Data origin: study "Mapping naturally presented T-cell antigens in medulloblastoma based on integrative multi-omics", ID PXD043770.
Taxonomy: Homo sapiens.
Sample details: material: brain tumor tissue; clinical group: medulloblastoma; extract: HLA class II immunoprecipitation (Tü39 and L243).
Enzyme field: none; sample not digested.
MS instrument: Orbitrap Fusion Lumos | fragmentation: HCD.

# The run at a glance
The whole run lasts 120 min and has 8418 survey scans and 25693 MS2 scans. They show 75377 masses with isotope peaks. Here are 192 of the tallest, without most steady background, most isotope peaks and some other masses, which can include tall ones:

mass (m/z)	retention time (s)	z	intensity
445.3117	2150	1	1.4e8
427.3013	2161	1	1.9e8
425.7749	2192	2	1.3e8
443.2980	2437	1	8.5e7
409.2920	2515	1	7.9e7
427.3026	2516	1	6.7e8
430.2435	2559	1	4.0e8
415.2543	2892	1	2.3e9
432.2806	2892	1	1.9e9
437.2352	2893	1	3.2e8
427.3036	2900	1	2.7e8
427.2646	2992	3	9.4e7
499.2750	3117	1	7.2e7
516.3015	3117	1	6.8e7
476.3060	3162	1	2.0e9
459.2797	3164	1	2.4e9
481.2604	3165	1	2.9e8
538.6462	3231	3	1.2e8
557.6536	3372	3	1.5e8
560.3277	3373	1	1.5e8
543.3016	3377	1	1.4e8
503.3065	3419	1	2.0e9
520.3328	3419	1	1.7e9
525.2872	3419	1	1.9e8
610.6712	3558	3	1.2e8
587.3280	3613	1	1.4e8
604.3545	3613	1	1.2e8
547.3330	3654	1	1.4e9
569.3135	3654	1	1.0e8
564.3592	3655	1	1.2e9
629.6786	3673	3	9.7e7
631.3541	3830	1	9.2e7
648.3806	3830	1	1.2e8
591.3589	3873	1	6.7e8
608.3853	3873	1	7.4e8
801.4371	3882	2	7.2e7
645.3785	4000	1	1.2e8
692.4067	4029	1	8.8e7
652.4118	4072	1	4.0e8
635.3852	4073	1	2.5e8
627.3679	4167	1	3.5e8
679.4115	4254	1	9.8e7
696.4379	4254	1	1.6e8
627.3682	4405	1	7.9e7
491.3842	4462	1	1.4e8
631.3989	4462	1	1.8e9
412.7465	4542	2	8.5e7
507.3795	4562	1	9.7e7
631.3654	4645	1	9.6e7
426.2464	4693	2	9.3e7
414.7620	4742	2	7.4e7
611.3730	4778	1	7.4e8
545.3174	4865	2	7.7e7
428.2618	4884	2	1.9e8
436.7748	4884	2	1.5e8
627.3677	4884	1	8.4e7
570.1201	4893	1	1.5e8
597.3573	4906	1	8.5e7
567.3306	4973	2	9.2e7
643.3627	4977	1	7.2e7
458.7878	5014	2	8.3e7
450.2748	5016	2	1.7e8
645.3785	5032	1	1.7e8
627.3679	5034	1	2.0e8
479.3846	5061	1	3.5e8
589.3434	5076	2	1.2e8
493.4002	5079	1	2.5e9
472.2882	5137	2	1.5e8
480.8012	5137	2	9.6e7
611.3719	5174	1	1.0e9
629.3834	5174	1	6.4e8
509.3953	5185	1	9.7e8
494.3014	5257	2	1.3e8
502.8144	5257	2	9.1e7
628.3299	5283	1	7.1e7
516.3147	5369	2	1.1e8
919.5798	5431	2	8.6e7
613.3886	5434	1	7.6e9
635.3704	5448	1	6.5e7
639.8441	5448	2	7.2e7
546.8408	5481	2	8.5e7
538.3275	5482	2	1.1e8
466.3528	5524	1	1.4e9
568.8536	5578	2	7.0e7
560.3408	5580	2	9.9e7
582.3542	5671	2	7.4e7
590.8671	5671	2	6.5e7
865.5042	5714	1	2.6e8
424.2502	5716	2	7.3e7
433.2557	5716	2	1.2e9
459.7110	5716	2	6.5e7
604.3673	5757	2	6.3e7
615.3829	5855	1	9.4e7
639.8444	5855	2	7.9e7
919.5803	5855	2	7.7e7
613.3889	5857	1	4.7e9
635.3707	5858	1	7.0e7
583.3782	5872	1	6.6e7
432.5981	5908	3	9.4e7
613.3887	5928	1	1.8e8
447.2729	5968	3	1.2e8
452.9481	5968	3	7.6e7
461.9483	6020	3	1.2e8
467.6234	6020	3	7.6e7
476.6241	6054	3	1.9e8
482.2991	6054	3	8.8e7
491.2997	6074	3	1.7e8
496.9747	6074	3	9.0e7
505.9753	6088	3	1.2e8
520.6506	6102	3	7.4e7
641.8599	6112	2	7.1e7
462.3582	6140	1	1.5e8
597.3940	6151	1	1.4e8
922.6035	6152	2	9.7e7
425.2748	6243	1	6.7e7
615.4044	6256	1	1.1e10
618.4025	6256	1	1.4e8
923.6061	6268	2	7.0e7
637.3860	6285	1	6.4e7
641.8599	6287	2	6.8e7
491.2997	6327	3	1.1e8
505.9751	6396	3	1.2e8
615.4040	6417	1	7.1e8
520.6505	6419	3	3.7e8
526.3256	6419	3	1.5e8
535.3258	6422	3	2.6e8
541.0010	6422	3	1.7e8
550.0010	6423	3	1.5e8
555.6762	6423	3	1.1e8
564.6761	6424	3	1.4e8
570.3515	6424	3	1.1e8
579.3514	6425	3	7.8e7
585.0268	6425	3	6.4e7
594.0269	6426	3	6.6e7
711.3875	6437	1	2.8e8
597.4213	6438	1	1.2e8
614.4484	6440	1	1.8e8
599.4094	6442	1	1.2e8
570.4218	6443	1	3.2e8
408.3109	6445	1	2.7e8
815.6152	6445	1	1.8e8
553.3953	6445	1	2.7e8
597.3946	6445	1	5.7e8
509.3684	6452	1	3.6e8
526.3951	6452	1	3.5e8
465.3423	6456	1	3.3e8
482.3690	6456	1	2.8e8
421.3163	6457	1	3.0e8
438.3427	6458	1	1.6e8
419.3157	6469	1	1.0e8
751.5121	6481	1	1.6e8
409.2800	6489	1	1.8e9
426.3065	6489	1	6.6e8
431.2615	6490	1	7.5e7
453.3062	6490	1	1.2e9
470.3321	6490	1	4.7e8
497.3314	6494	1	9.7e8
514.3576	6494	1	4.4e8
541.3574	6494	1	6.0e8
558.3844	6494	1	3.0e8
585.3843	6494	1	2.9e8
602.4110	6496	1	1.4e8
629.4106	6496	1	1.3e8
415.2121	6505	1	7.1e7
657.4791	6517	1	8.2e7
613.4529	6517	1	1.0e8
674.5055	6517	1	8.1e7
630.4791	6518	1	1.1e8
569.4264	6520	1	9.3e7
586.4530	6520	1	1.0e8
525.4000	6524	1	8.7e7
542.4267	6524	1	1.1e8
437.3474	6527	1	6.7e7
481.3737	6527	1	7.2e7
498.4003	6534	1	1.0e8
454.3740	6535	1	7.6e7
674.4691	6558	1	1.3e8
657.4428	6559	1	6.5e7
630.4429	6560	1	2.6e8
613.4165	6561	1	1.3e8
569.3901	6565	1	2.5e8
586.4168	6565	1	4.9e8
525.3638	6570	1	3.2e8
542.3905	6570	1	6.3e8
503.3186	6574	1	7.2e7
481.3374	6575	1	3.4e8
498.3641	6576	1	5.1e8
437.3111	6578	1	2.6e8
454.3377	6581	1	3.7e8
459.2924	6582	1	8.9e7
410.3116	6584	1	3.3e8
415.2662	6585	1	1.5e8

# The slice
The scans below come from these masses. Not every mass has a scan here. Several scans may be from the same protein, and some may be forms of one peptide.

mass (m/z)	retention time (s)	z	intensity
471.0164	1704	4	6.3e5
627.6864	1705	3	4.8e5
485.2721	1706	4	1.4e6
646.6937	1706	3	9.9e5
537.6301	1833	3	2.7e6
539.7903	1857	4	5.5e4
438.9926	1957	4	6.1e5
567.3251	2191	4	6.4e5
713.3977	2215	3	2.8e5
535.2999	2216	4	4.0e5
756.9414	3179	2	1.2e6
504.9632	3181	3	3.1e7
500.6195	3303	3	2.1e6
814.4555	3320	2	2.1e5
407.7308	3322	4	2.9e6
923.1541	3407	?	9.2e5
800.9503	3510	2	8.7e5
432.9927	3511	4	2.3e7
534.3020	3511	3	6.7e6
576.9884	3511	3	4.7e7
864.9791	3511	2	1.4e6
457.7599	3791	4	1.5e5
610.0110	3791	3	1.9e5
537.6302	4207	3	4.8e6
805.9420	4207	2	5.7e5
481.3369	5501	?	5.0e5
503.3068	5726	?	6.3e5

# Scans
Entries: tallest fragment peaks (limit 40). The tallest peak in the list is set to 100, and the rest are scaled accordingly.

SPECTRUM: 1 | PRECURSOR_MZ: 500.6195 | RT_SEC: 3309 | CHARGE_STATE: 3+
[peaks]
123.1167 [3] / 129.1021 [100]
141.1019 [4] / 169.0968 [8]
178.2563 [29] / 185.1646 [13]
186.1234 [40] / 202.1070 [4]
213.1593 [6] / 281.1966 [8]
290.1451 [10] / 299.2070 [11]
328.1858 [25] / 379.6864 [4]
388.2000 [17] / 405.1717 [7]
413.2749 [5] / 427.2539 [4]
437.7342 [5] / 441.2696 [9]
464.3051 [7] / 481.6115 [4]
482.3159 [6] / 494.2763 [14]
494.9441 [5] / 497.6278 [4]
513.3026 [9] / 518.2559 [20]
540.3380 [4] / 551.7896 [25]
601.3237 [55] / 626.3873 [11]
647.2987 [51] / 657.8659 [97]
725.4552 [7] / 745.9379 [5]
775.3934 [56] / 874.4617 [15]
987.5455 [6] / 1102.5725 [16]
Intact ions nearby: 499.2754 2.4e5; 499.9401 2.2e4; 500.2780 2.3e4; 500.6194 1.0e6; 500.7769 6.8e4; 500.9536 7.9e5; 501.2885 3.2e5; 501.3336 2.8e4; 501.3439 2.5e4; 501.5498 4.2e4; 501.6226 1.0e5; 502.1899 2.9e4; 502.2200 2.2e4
Interpretation: GKIVDLVKELDRD [99%]
Protein: Alpha-1-antitrypsin (SERPINA1, P01009)
Interpreted peaks: 141.1019 b3-H2O 2+, 169.0968 b2-NH3, 185.1646 internal-IV-CO, 186.1234 b2, 213.1593 internal-IV, 281.1966 b3-H2O, 290.1451 y2, 299.2070 b3, 328.1858 internal-IVD, 379.6864 y6-NH3 2+, 388.2000 y6 2+, 405.1717 y3, 427.2539 internal-VDLV, 437.7342 y7 2+, 441.2696 internal-IVDL, 481.6115 y12 3+, 494.2763 y8 2+, 494.9441 precursor-NH3 3+, 513.3026 b5, 518.2559 y4, 551.7896 y9 2+, 601.3237 y10 2+, 626.3873 b6, 647.2987 y5, 657.8659 y11 2+, 725.4552 b7, 775.3934 y6, 874.4617 y7, 987.5455 y8, 1102.5725 y9

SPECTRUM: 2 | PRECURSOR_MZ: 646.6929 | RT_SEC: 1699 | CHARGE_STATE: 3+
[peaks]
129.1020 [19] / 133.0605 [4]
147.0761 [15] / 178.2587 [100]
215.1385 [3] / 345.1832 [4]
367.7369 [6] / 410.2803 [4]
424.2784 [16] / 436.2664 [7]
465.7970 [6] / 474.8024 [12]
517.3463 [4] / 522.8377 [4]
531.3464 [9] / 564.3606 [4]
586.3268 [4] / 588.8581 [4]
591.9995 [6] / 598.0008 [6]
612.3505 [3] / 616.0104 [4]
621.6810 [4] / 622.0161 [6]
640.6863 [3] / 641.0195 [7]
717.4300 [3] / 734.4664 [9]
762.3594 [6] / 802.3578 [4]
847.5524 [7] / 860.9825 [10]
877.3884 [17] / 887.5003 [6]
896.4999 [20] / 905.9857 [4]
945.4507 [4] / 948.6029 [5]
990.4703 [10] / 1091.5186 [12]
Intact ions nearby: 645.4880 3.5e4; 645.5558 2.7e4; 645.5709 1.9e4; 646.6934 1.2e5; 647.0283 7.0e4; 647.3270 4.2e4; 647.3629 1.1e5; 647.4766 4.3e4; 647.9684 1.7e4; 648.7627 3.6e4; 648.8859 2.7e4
Interpretation: KAVHKAVLTIDEKGTEAAG [99%]
Protein: Alpha-1-antitrypsin (SERPINA1, P01009)
Interpreted peaks: 147.0761 y2, 215.1385 internal-LT, 367.7369 b7 2+, 424.2784 b8 2+, 436.2664 b4, 465.7970 b9-H2O 2+, 474.8024 b9 2+, 531.3464 b10 2+, 564.3606 b5, 588.8581 b11 2+, 640.6863 precursor-H2O 3+, 641.0195 precursor-NH3 3+, 717.4300 b13 2+, 734.4664 b7, 762.3594 y8, 847.5524 b8, 860.9825 b16 2+, 877.3884 y9, 887.5003 b17-H2O 2+, 896.4999 b17 2+, 948.6029 b9, 990.4703 y10, 1091.5186 y11

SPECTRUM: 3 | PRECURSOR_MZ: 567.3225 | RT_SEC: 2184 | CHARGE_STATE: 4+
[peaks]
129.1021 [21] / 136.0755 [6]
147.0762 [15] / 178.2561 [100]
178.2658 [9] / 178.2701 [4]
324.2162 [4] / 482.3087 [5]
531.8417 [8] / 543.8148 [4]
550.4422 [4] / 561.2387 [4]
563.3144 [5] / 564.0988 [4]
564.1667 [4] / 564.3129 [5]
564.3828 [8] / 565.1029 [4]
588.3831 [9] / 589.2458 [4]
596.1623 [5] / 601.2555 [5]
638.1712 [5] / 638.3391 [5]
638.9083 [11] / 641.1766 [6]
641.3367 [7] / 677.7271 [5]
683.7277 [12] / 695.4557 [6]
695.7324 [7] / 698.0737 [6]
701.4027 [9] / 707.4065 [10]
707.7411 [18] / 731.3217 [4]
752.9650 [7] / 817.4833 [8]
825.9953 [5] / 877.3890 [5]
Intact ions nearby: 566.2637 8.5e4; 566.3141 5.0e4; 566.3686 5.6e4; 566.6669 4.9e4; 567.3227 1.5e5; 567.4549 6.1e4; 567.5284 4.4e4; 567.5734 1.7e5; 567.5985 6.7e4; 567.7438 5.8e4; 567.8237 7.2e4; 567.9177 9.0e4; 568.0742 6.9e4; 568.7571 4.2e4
Against scan 2, the neutral mass is about 328.20 Da heavier. The peaks in common include scan 2's y2 and y9. Moved by the same mass, divided by the ion's charge: that scan's b7 2+ to 531.8417 (b10 2+ here), b8 2+ to 588.3831 (b11 2+ here), b9 2+ to 638.9083 (b12 2+ here), b10 2+ to 695.4557 (b13 2+ here), b11 2+ to 752.9650 (b14 2+ here).
Interpretation: KLSKAVHKAVLTIDEKGTEAAG [90%]
Protein: Alpha-1-antitrypsin (SERPINA1, P01009)
Interpreted peaks: 147.0762 y2, 482.3087 b9 2+, 531.8417 b10 2+, 588.3831 b11 2+, 638.9083 b12 2+, 683.7277 b19 3+, 695.4557 b13 2+, 707.4065 b20 3+, 707.7411 b20 3+ M+1, 752.9650 b14 2+, 817.4833 b15 2+, 877.3890 y9

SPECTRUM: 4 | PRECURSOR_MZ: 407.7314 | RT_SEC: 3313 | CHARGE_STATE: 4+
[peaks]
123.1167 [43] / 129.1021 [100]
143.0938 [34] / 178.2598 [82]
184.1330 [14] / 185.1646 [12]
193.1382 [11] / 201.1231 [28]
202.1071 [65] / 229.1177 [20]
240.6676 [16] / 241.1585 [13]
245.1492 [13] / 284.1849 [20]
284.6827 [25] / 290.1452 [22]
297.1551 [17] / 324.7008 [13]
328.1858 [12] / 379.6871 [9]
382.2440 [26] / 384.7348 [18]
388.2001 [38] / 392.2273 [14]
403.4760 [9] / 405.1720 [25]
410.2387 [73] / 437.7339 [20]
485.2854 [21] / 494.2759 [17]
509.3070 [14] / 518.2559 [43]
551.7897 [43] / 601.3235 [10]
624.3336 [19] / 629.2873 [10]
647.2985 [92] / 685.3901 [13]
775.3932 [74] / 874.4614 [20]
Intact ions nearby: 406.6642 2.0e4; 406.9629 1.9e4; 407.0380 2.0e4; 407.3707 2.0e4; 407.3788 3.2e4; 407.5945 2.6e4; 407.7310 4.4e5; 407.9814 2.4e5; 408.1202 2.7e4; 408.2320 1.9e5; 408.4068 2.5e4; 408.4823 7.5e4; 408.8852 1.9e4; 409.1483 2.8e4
Compared with scan 1, the neutral mass is about 128.06 Da heavier. Shared peaks include scan 1's y5, y6, y6 2+, y7, y7 2+, y8 2+, y9 2+ and y10 2+.
Interpretation: QGKIVDLVKELDRD [99%]
Protein: Alpha-1-antitrypsin (SERPINA1, P01009)
Interpreted peaks: 201.1231 internal-DL-CO, 229.1177 internal-DL, 290.1452 y2, 297.1551 b3-NH3, 328.1858 internal-IVD, 379.6871 y6-NH3 2+, 388.2001 y6 2+, 403.4760 precursor-NH3 4+, 405.1720 y3, 410.2387 b4-NH3, 437.7339 y7 2+, 494.2759 y8 2+, 509.3070 b5-NH3, 518.2559 y4, 551.7897 y9 2+, 601.3235 y10 2+, 624.3336 b6-NH3, 629.2873 y5-H2O, 647.2985 y5, 775.3932 y6, 874.4614 y7

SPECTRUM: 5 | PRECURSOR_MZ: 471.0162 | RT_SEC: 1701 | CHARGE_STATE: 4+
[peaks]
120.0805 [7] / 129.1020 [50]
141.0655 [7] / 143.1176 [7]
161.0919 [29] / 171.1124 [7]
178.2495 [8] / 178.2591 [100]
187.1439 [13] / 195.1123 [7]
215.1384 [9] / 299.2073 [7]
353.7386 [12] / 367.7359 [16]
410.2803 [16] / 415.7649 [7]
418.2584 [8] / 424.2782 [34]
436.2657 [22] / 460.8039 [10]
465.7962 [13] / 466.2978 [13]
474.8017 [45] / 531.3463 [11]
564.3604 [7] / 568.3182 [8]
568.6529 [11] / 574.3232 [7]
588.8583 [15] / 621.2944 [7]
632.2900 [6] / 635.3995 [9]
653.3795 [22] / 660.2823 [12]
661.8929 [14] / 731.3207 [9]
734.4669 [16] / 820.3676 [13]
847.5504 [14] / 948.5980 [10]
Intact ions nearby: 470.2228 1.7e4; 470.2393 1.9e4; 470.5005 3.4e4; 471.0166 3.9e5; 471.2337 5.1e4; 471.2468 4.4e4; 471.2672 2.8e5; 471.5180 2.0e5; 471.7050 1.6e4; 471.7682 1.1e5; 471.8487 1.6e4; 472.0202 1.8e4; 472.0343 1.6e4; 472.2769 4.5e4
Compared with scan 2, the neutral mass is about 57.02 Da lighter. Recurring here: that scan's b7, b7 2+, b8, b8 2+, b9, b9 2+, b10 2+ and b11 2+. Shifted by that mass: scan 2's y9 to 820.3676 (y8 here).
Interpretation: KAVHKAVLTIDEKGTEAA [99%]
Protein: Alpha-1-antitrypsin (SERPINA1, P01009)
Interpreted peaks: 143.1176 internal-AV-CO, 161.0919 y2, 171.1124 internal-AV, 187.1439 internal-LT-CO, 215.1384 internal-LT, 299.2073 b3, 367.7359 b7 2+, 415.7649 b8-NH3 2+, 418.2584 b4-H2O, 424.2782 b8 2+, 436.2657 b4, 465.7962 b9-H2O 2+, 466.2978 b9-H2O 2+ M+1, 474.8017 b9 2+, 531.3463 b10 2+, 564.3604 b5, 574.3232 b16 3+, 588.8583 b11 2+, 635.3995 b6, 653.3795 b12 2+, 734.4669 b7, 820.3676 y8, 847.5504 b8, 948.5980 b9

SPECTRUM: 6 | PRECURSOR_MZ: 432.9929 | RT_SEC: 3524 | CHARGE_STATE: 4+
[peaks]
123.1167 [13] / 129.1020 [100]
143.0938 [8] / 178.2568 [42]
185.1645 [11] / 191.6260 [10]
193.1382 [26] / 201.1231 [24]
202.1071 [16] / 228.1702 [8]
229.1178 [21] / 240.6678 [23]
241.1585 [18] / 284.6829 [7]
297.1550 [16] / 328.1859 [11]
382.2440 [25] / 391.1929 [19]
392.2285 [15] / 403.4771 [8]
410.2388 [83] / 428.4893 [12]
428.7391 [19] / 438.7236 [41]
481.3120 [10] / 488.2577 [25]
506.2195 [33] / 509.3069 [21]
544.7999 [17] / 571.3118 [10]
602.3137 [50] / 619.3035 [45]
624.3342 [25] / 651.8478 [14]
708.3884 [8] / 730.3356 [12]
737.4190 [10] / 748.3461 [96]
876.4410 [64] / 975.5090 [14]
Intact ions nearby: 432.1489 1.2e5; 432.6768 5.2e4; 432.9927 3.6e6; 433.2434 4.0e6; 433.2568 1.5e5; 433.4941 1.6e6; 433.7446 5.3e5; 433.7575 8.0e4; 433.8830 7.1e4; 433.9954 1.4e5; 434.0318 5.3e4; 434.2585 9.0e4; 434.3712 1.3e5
Against scan 4, this peptide measures about 101.05 Da heavier. Moved by the same mass: that scan's y2 to 391.1929 (y3 here), y3 to 506.2195 (y4 here), y4 to 619.3035 (y5 here), y5 to 748.3461 (y6 here), y6 to 876.4410 (y7 here).
Interpretation: QGKIVDLVKELDRDT [99%]
Protein: Alpha-1-antitrypsin (SERPINA1, P01009)
Interpreted peaks: 201.1231 internal-DL-CO, 228.1702 internal-VK, 229.1178 internal-DL, 297.1550 b3-NH3, 328.1859 internal-IVD, 391.1929 y3, 410.2388 b4-NH3, 428.4893 precursor-H2O 4+, 428.7391 precursor-NH3 4+, 438.7236 y7 2+, 488.2577 y8 2+, 506.2195 y4, 509.3069 b5-NH3, 544.7999 y9 2+, 602.3137 y10 2+, 619.3035 y5, 624.3342 b6-NH3, 651.8478 y11 2+, 708.3884 y12 2+, 730.3356 y6-H2O, 737.4190 b7-NH3, 748.3461 y6, 876.4410 y7, 975.5090 y8

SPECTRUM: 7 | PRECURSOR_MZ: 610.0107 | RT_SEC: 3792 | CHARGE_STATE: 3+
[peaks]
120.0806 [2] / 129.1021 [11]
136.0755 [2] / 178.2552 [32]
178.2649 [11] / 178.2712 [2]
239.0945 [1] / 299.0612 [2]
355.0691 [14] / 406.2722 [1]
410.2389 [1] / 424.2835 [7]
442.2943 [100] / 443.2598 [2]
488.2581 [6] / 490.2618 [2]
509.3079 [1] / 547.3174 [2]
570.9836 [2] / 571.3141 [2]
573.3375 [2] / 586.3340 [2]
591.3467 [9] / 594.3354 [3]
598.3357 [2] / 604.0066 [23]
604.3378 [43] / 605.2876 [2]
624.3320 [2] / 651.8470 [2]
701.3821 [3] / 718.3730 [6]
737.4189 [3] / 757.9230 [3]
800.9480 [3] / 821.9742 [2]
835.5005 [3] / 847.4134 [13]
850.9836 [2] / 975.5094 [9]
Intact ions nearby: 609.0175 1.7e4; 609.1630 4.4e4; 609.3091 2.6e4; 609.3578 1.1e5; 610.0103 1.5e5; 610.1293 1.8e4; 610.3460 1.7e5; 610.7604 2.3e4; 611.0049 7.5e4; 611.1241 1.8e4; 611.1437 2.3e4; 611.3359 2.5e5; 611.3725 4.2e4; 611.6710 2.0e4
Against scan 6, the neutral mass is about 99.07 Da heavier. Moved by the same mass: that scan's y3 to 490.2618 (y4 here), y4 to 605.2876 (y5 here), y5 to 718.3730 (y6 here), y6 to 847.4134 (y7 here), y7 to 975.5094 (y8 here).
Interpretation: QGKIVDLVKELDRDTV [99%]
Protein: Alpha-1-antitrypsin (SERPINA1, P01009)
Interpreted peaks: 410.2389 b4-NH3, 488.2581 y8 2+, 490.2618 y4, 509.3079 b5-NH3, 547.3174 b10-NH3 2+, 594.3354 y10 2+, 604.0066 precursor-H2O 3+, 604.3378 precursor-NH3 3+, 605.2876 y5, 624.3320 b6-NH3, 651.8470 y11 2+, 701.3821 y12 2+, 718.3730 y6, 737.4189 b7-NH3, 757.9230 y13 2+, 821.9742 y14 2+, 835.5005 b8-H2O, 847.4134 y7, 975.5094 y8

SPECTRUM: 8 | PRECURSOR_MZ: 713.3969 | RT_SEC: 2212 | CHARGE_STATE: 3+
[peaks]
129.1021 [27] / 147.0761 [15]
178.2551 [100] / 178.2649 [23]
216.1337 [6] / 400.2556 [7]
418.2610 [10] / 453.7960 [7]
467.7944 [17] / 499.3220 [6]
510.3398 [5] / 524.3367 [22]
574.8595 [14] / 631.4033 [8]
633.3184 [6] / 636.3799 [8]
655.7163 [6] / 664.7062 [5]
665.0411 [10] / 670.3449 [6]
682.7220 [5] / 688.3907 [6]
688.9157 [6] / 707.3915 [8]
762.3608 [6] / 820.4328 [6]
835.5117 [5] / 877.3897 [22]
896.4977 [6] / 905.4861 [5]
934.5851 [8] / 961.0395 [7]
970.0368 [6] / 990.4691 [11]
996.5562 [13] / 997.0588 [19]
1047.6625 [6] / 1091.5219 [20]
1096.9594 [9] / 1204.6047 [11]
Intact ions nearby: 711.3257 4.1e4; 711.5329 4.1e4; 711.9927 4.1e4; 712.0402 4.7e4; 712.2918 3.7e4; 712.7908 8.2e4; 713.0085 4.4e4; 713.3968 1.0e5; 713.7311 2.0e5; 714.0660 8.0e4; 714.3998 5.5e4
Relative to scan 3, the neutral mass is about 128.09 Da lighter. Recurring here: scan 3's y2 and y9. Shifted by that mass, divided by the ion's charge: scan 3's b9 2+ to 418.2610 (b8 2+ here), b10 2+ to 467.7944 (b9 2+ here), b11 2+ to 524.3367 (b10 2+ here), b12 2+ to 574.8595 (b11 2+ here), b13 2+ to 631.4033 (b12 2+ here).
Interpretation: LSKAVHKAVLTIDEKGTEAAG [99%]
Protein: Alpha-1-antitrypsin (SERPINA1, P01009)
Interpreted peaks: 147.0761 y2, 216.1337 internal-SK, 400.2556 b4, 418.2610 b8 2+, 467.7944 b9 2+, 499.3220 b5, 524.3367 b10 2+, 574.8595 b11 2+, 631.4033 b12 2+, 633.3184 y7, 636.3799 b6, 688.9157 b13 2+, 707.3915 precursor-H2O 3+, 762.3608 y8, 820.4328 y16 2+, 835.5117 b8, 877.3897 y9, 905.4861 y18 2+, 934.5851 b9, 961.0395 b18 2+, 990.4691 y10, 996.5562 b19 2+, 997.0588 b19 2+ M+1, 1047.6625 b10, 1091.5219 y11, 1204.6047 y12

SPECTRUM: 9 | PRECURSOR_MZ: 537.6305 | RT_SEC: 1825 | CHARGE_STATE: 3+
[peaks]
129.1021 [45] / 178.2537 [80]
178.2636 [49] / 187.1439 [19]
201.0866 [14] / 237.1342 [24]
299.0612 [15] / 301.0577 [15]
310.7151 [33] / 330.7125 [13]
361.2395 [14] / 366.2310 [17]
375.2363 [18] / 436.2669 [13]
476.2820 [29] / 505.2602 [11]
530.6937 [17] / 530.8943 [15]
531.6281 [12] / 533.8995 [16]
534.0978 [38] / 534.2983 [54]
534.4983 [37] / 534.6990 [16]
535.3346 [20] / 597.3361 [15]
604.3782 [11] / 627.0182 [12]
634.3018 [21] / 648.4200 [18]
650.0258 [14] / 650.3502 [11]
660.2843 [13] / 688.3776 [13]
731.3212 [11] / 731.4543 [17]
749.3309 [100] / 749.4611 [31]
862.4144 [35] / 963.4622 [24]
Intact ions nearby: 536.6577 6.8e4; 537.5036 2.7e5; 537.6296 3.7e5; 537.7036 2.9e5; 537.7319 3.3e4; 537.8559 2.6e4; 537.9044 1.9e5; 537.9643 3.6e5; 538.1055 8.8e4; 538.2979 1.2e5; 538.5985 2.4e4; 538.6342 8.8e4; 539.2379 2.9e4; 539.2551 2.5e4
Interpretation: VHKAVLTIDEKGTEA [99%]
Protein: Alpha-1-antitrypsin (SERPINA1, P01009)
Interpreted peaks: 201.0866 y2-H2O, 237.1342 b2, 366.2310 b7-H2O 2+, 375.2363 b7 2+, 436.2669 b4, 505.2602 y5, 531.6281 precursor-H2O 3+, 535.3346 b5, 634.3018 y6, 648.4200 b6, 688.3776 b13-NH3 2+, 731.3212 y7-H2O, 731.4543 b7-H2O, 749.3309 y7, 749.4611 b7, 862.4144 y8, 963.4622 y9

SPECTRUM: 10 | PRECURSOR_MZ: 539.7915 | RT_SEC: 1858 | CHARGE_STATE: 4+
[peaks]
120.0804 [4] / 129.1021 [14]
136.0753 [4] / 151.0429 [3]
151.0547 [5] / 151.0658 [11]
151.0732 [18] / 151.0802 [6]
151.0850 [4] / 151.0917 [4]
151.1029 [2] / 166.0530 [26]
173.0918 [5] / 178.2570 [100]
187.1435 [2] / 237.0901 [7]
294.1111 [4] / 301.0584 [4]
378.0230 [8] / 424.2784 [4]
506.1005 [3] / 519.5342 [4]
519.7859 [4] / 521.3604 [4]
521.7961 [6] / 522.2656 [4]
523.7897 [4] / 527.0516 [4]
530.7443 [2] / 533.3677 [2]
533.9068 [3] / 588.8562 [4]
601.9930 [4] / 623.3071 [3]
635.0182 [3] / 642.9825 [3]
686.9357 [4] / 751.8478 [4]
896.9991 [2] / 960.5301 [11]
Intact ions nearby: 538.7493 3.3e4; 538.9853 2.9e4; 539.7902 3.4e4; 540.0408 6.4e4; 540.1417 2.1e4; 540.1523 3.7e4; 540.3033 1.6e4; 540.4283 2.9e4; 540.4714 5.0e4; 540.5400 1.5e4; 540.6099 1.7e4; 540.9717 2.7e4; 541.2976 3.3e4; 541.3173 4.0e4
Interpretation: KAVHKAVLTIDEKGTEAAGAM(ox) [90%]
Protein: Alpha-1-antitrypsin (SERPINA1, P01009)
Interpreted peaks: 166.0530 y1, 173.0918 y2-CH4SO, 237.0901 y2, 294.1111 y3, 424.2784 b8 2+, 523.7897 precursor-CH4SO 4+, 588.8562 b11 2+, 960.5301 b19 2+

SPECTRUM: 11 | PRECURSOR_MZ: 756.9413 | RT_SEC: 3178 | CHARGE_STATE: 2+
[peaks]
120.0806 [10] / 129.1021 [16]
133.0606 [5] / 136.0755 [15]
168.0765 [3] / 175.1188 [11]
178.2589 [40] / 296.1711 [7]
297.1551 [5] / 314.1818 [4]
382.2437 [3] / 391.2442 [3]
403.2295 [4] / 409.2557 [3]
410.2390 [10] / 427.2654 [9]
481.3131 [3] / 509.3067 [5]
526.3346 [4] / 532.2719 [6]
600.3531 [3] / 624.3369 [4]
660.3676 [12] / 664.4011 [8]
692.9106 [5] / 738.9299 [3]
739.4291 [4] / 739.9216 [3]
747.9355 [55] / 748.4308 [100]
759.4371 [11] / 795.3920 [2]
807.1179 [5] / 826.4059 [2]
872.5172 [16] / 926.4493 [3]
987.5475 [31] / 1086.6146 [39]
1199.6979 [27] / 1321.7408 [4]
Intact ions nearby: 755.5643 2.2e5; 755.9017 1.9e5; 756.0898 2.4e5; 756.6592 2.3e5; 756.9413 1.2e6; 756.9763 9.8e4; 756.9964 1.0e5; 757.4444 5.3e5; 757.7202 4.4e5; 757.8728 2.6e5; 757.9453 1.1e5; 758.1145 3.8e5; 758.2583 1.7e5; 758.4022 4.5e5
Relative to scan 4, the neutral mass is about 115.03 Da lighter. Moved by the same mass: scan 4's y2 to 175.1188 (y1 here), y4 to 403.2295 (y3 here), y5 to 532.2719 (y4 here), y6 to 660.3676 (y5 here), y7 to 759.4371 (y6 here).
Interpretation: QGKIVDLVKELDR [99%]
Protein: Alpha-1-antitrypsin (SERPINA1, P01009)
Interpreted peaks: 168.0765 b2-H2O, 175.1188 y1, 296.1711 b3-H2O, 297.1551 b3-NH3, 314.1818 b3, 403.2295 y3, 409.2557 b4-H2O, 410.2390 b4-NH3, 427.2654 b4, 509.3067 b5-NH3, 526.3346 b5, 532.2719 y4, 600.3531 y10 2+, 624.3369 b6-NH3, 660.3676 y5, 664.4011 y11 2+, 692.9106 y12 2+, 747.9355 precursor-H2O 2+, 748.4308 precursor-NH3 2+, 759.4371 y6, 872.5172 y7, 987.5475 y8, 1086.6146 y9, 1199.6979 y10, 1321.7408 b12-NH3

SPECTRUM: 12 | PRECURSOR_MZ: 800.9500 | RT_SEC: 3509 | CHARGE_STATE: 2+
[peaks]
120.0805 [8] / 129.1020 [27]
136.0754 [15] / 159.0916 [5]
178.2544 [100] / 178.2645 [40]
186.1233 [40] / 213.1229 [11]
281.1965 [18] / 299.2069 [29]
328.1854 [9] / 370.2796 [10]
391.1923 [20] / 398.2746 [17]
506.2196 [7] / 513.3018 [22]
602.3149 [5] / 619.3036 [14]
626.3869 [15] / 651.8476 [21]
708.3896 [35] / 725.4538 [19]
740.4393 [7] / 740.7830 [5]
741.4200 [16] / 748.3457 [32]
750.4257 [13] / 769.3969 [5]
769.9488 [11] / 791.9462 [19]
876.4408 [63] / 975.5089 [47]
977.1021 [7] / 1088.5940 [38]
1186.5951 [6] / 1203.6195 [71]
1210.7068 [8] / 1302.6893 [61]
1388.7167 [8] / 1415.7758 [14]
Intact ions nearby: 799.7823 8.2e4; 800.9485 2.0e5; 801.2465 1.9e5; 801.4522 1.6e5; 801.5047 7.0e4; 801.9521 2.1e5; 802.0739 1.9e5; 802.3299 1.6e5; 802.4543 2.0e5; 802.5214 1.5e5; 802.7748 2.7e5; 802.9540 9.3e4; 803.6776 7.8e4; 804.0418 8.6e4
Against scan 1, the neutral mass is about 101.05 Da heavier. The peaks in common include that scan's b2, b3, b5, b6 and b7. Moved by the same mass: that scan's y2 to 391.1923 (y3 here), y3 to 506.2196 (y4 here), y4 to 619.3036 (y5 here), y5 to 748.3457 (y6 here), y6 to 876.4408 (y7 here).
Interpretation: GKIVDLVKELDRDT [99%]
Protein: Alpha-1-antitrypsin (SERPINA1, P01009)
Interpreted peaks: 186.1233 b2, 281.1965 b3-H2O, 299.2069 b3, 328.1854 internal-IVD, 370.2796 a4, 391.1923 y3, 398.2746 b4, 506.2196 y4, 513.3018 b5, 602.3149 y10 2+, 619.3036 y5, 626.3869 b6, 651.8476 y11 2+, 708.3896 y12 2+, 725.4538 b7, 741.4200 b13 2+, 748.3457 y6, 791.9462 precursor-H2O 2+, 876.4408 y7, 975.5089 y8, 1088.5940 y9, 1186.5951 y10-NH3, 1203.6195 y10, 1210.7068 b11, 1302.6893 y11, 1415.7758 y12

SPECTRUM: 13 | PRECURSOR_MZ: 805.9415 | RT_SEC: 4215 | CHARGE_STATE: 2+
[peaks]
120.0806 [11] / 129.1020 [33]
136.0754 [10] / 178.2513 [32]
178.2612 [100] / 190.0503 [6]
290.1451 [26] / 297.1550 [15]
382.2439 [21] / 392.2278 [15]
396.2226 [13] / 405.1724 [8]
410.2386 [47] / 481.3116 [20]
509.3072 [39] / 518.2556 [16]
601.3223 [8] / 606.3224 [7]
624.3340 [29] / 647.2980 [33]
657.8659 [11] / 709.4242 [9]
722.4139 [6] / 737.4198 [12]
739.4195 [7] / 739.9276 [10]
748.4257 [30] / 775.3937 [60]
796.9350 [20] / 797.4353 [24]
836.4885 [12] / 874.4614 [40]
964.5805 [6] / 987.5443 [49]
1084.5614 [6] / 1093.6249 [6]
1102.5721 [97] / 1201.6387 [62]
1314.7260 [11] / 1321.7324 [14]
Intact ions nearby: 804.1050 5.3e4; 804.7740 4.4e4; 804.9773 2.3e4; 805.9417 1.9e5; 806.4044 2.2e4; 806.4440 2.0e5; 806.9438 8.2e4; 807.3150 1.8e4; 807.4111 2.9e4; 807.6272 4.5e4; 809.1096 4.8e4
Against scan 4, the neutral mass is about 17.03 Da lighter. Shared peaks include that scan's y2, y3, y4, y5, y6, y7 and y10 2+.
Interpretation: (pyro)-QGKIVDLVKELDRD [99%]
Protein: Alpha-1-antitrypsin (SERPINA1, P01009)
Interpreted peaks: 290.1451 y2, 297.1550 b3, 382.2439 a4, 392.2278 b4-H2O, 405.1724 y3, 410.2386 b4, 481.3116 a5, 509.3072 b5, 518.2556 y4, 601.3223 y10 2+, 606.3224 b6-H2O, 624.3340 b6, 647.2980 y5, 657.8659 y11 2+, 709.4242 a7, 737.4198 b7, 739.4195 b13 2+, 739.9276 b13 2+ M+1, 775.3937 y6, 796.9350 precursor-H2O 2+, 797.4353 precursor-H2O 2+ M+1, 836.4885 b8, 874.4614 y7, 964.5805 b9, 987.5443 y8, 1084.5614 y9-H2O, 1093.6249 b10, 1102.5721 y9, 1201.6387 y10, 1314.7260 y11, 1321.7324 b12

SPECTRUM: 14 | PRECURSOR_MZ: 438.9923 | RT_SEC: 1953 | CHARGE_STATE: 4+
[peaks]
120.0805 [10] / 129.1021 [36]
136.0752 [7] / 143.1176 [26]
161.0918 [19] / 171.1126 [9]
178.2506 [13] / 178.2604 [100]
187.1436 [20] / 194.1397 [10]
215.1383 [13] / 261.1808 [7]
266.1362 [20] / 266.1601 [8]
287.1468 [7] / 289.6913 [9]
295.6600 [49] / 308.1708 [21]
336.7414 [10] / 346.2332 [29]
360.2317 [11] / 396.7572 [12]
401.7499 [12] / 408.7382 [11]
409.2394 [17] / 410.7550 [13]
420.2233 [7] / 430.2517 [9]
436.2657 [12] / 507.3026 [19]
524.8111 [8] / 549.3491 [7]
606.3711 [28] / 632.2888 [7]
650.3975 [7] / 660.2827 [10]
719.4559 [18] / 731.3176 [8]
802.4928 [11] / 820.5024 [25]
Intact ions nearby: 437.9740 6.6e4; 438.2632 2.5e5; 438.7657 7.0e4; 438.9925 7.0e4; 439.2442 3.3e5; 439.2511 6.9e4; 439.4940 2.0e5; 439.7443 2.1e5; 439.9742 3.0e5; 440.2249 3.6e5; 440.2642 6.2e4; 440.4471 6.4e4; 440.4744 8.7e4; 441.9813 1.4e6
Relative to scan 5, this peptide measures about 128.10 Da lighter. Shared peaks include scan 5's y2. Shifted by that mass: scan 5's b3 to 171.1126 (b2 here), b4 to 308.1708 (b3 here), b5 to 436.2657 (b4 here), b6 to 507.3026 (b5 here), b7 to 606.3711 (b6 here).
Interpretation: AVHKAVLTIDEKGTEAA [99%]
Protein: Alpha-1-antitrypsin (SERPINA1, P01009)
Interpreted peaks: 143.1176 a2, 161.0918 y2, 171.1126 b2, 308.1708 b3, 360.2317 b7 2+, 401.7499 b8-H2O 2+, 410.7550 b8 2+, 436.2657 b4, 507.3026 b5, 524.8111 b10 2+, 606.3711 b6, 719.4559 b7, 802.4928 b8-H2O, 820.5024 b8

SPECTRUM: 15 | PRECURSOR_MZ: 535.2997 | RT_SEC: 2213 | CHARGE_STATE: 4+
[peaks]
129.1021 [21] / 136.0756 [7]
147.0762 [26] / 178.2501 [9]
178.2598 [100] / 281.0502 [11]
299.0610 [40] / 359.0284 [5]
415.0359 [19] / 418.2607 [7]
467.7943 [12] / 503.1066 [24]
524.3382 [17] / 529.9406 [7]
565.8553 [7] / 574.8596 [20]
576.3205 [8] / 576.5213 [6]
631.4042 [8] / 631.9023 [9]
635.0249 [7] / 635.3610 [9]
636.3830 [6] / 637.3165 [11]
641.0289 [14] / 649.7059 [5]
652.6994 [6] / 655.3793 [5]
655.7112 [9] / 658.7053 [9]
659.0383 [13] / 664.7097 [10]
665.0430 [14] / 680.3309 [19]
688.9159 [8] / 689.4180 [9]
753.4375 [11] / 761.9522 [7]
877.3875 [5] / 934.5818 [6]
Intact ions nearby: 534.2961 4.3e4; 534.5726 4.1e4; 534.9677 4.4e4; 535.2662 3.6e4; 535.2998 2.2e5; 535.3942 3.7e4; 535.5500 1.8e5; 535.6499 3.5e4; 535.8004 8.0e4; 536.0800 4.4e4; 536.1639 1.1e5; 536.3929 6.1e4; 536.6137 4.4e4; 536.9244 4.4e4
The same neutral mass as scan 8, in a different charge state and at about the same time. Shared peaks include that scan's b9, b9 2+, b10 2+, b11 2+, b12 2+, b13 2+, y2 and y9.
Interpretation: LSKAVHKAVLTIDEKGTEAAG [99%]
Protein: Alpha-1-antitrypsin (SERPINA1, P01009)
Interpreted peaks: 147.0762 y2, 418.2607 b8 2+, 467.7943 b9 2+, 524.3382 b10 2+, 565.8553 b11-H2O 2+, 574.8596 b11 2+, 631.4042 b12 2+, 631.9023 b12 2+ M+1, 636.3830 b6, 641.0289 b18 3+, 664.7097 b19 3+, 665.0430 b19 3+ M+1, 688.9159 b13 2+, 689.4180 b13 2+ M+1, 753.4375 b14 2+, 877.3875 y9, 934.5818 b9

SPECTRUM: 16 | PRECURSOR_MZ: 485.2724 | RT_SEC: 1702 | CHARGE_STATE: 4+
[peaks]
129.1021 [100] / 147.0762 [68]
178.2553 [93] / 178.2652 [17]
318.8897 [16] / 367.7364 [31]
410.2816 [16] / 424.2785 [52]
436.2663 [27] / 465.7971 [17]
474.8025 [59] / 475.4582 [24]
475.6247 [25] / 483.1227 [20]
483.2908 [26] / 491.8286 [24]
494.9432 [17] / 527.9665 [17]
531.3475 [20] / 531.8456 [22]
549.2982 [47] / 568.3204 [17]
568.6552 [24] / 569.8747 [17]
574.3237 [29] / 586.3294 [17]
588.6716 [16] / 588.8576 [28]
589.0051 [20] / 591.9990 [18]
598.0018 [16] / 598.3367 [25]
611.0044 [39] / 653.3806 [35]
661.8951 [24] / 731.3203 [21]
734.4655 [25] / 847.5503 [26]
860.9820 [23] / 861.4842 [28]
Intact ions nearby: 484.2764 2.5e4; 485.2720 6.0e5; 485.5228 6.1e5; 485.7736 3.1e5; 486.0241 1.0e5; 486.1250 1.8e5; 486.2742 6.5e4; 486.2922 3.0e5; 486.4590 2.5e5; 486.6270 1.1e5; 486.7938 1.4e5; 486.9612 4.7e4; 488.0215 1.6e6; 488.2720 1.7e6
The same neutral mass as scan 2, at another charge and at about the same time. Recurring here: that scan's b7 2+, b8, b8 2+, b9 2+, b10 2+, b11 2+, b16 2+ and y2.
Interpretation: KAVHKAVLTIDEKGTEAAG [99%]
Protein: Alpha-1-antitrypsin (SERPINA1, P01009)
Interpreted peaks: 147.0762 y2, 367.7364 b7 2+, 424.2785 b8 2+, 436.2663 b4, 465.7971 b9-H2O 2+, 474.8025 b9 2+, 531.3475 b10 2+, 531.8456 b10 2+ M+1, 574.3237 b16 3+, 588.8576 b11 2+, 598.0018 b17 3+, 598.3367 b17 3+ M+1, 653.3806 b12 2+, 734.4655 b7, 847.5503 b8, 860.9820 b16 2+, 861.4842 b16 2+ M+1

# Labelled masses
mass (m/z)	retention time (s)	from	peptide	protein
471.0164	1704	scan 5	KAVHKAVLTIDEKGTEAA	SERPINA1
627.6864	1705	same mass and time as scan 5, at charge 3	KAVHKAVLTIDEKGTEAA	SERPINA1
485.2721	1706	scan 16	KAVHKAVLTIDEKGTEAAG	SERPINA1
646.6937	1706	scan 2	KAVHKAVLTIDEKGTEAAG	SERPINA1
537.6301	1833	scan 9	VHKAVLTIDEKGTEA	SERPINA1
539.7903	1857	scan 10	KAVHKAVLTIDEKGTEAAGAM(ox)	SERPINA1
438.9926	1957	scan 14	AVHKAVLTIDEKGTEAA	SERPINA1
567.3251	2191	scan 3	KLSKAVHKAVLTIDEKGTEAAG	SERPINA1
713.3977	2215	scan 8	LSKAVHKAVLTIDEKGTEAAG	SERPINA1
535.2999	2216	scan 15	LSKAVHKAVLTIDEKGTEAAG	SERPINA1
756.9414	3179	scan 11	QGKIVDLVKELDR	SERPINA1
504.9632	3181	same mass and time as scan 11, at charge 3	QGKIVDLVKELDR	SERPINA1
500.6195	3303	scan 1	GKIVDLVKELDRD	SERPINA1
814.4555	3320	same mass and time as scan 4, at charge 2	QGKIVDLVKELDRD	SERPINA1
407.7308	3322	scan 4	QGKIVDLVKELDRD	SERPINA1
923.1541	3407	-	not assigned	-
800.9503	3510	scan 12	GKIVDLVKELDRDT	SERPINA1
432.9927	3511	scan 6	QGKIVDLVKELDRDT	SERPINA1
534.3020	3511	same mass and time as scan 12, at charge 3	GKIVDLVKELDRDT	SERPINA1
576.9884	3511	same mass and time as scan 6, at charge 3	QGKIVDLVKELDRDT	SERPINA1
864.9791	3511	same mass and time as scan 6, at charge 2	QGKIVDLVKELDRDT	SERPINA1
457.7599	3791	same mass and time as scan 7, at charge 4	QGKIVDLVKELDRDTV	SERPINA1
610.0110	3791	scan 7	QGKIVDLVKELDRDTV	SERPINA1
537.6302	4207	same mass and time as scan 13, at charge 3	(pyro)-QGKIVDLVKELDRD	SERPINA1
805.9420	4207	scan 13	(pyro)-QGKIVDLVKELDRD	SERPINA1
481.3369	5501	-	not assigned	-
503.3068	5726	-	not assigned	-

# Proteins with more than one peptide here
- Scans 1, 2, 3, 4, 5, 6, 7, 8, 9, 10, 11, 12, 13, 14, 15 and 16: 13 peptides of Alpha-1-antitrypsin (SERPINA1, P01009). These scans cover residues 190-205 and 352-375 of its 418 residues.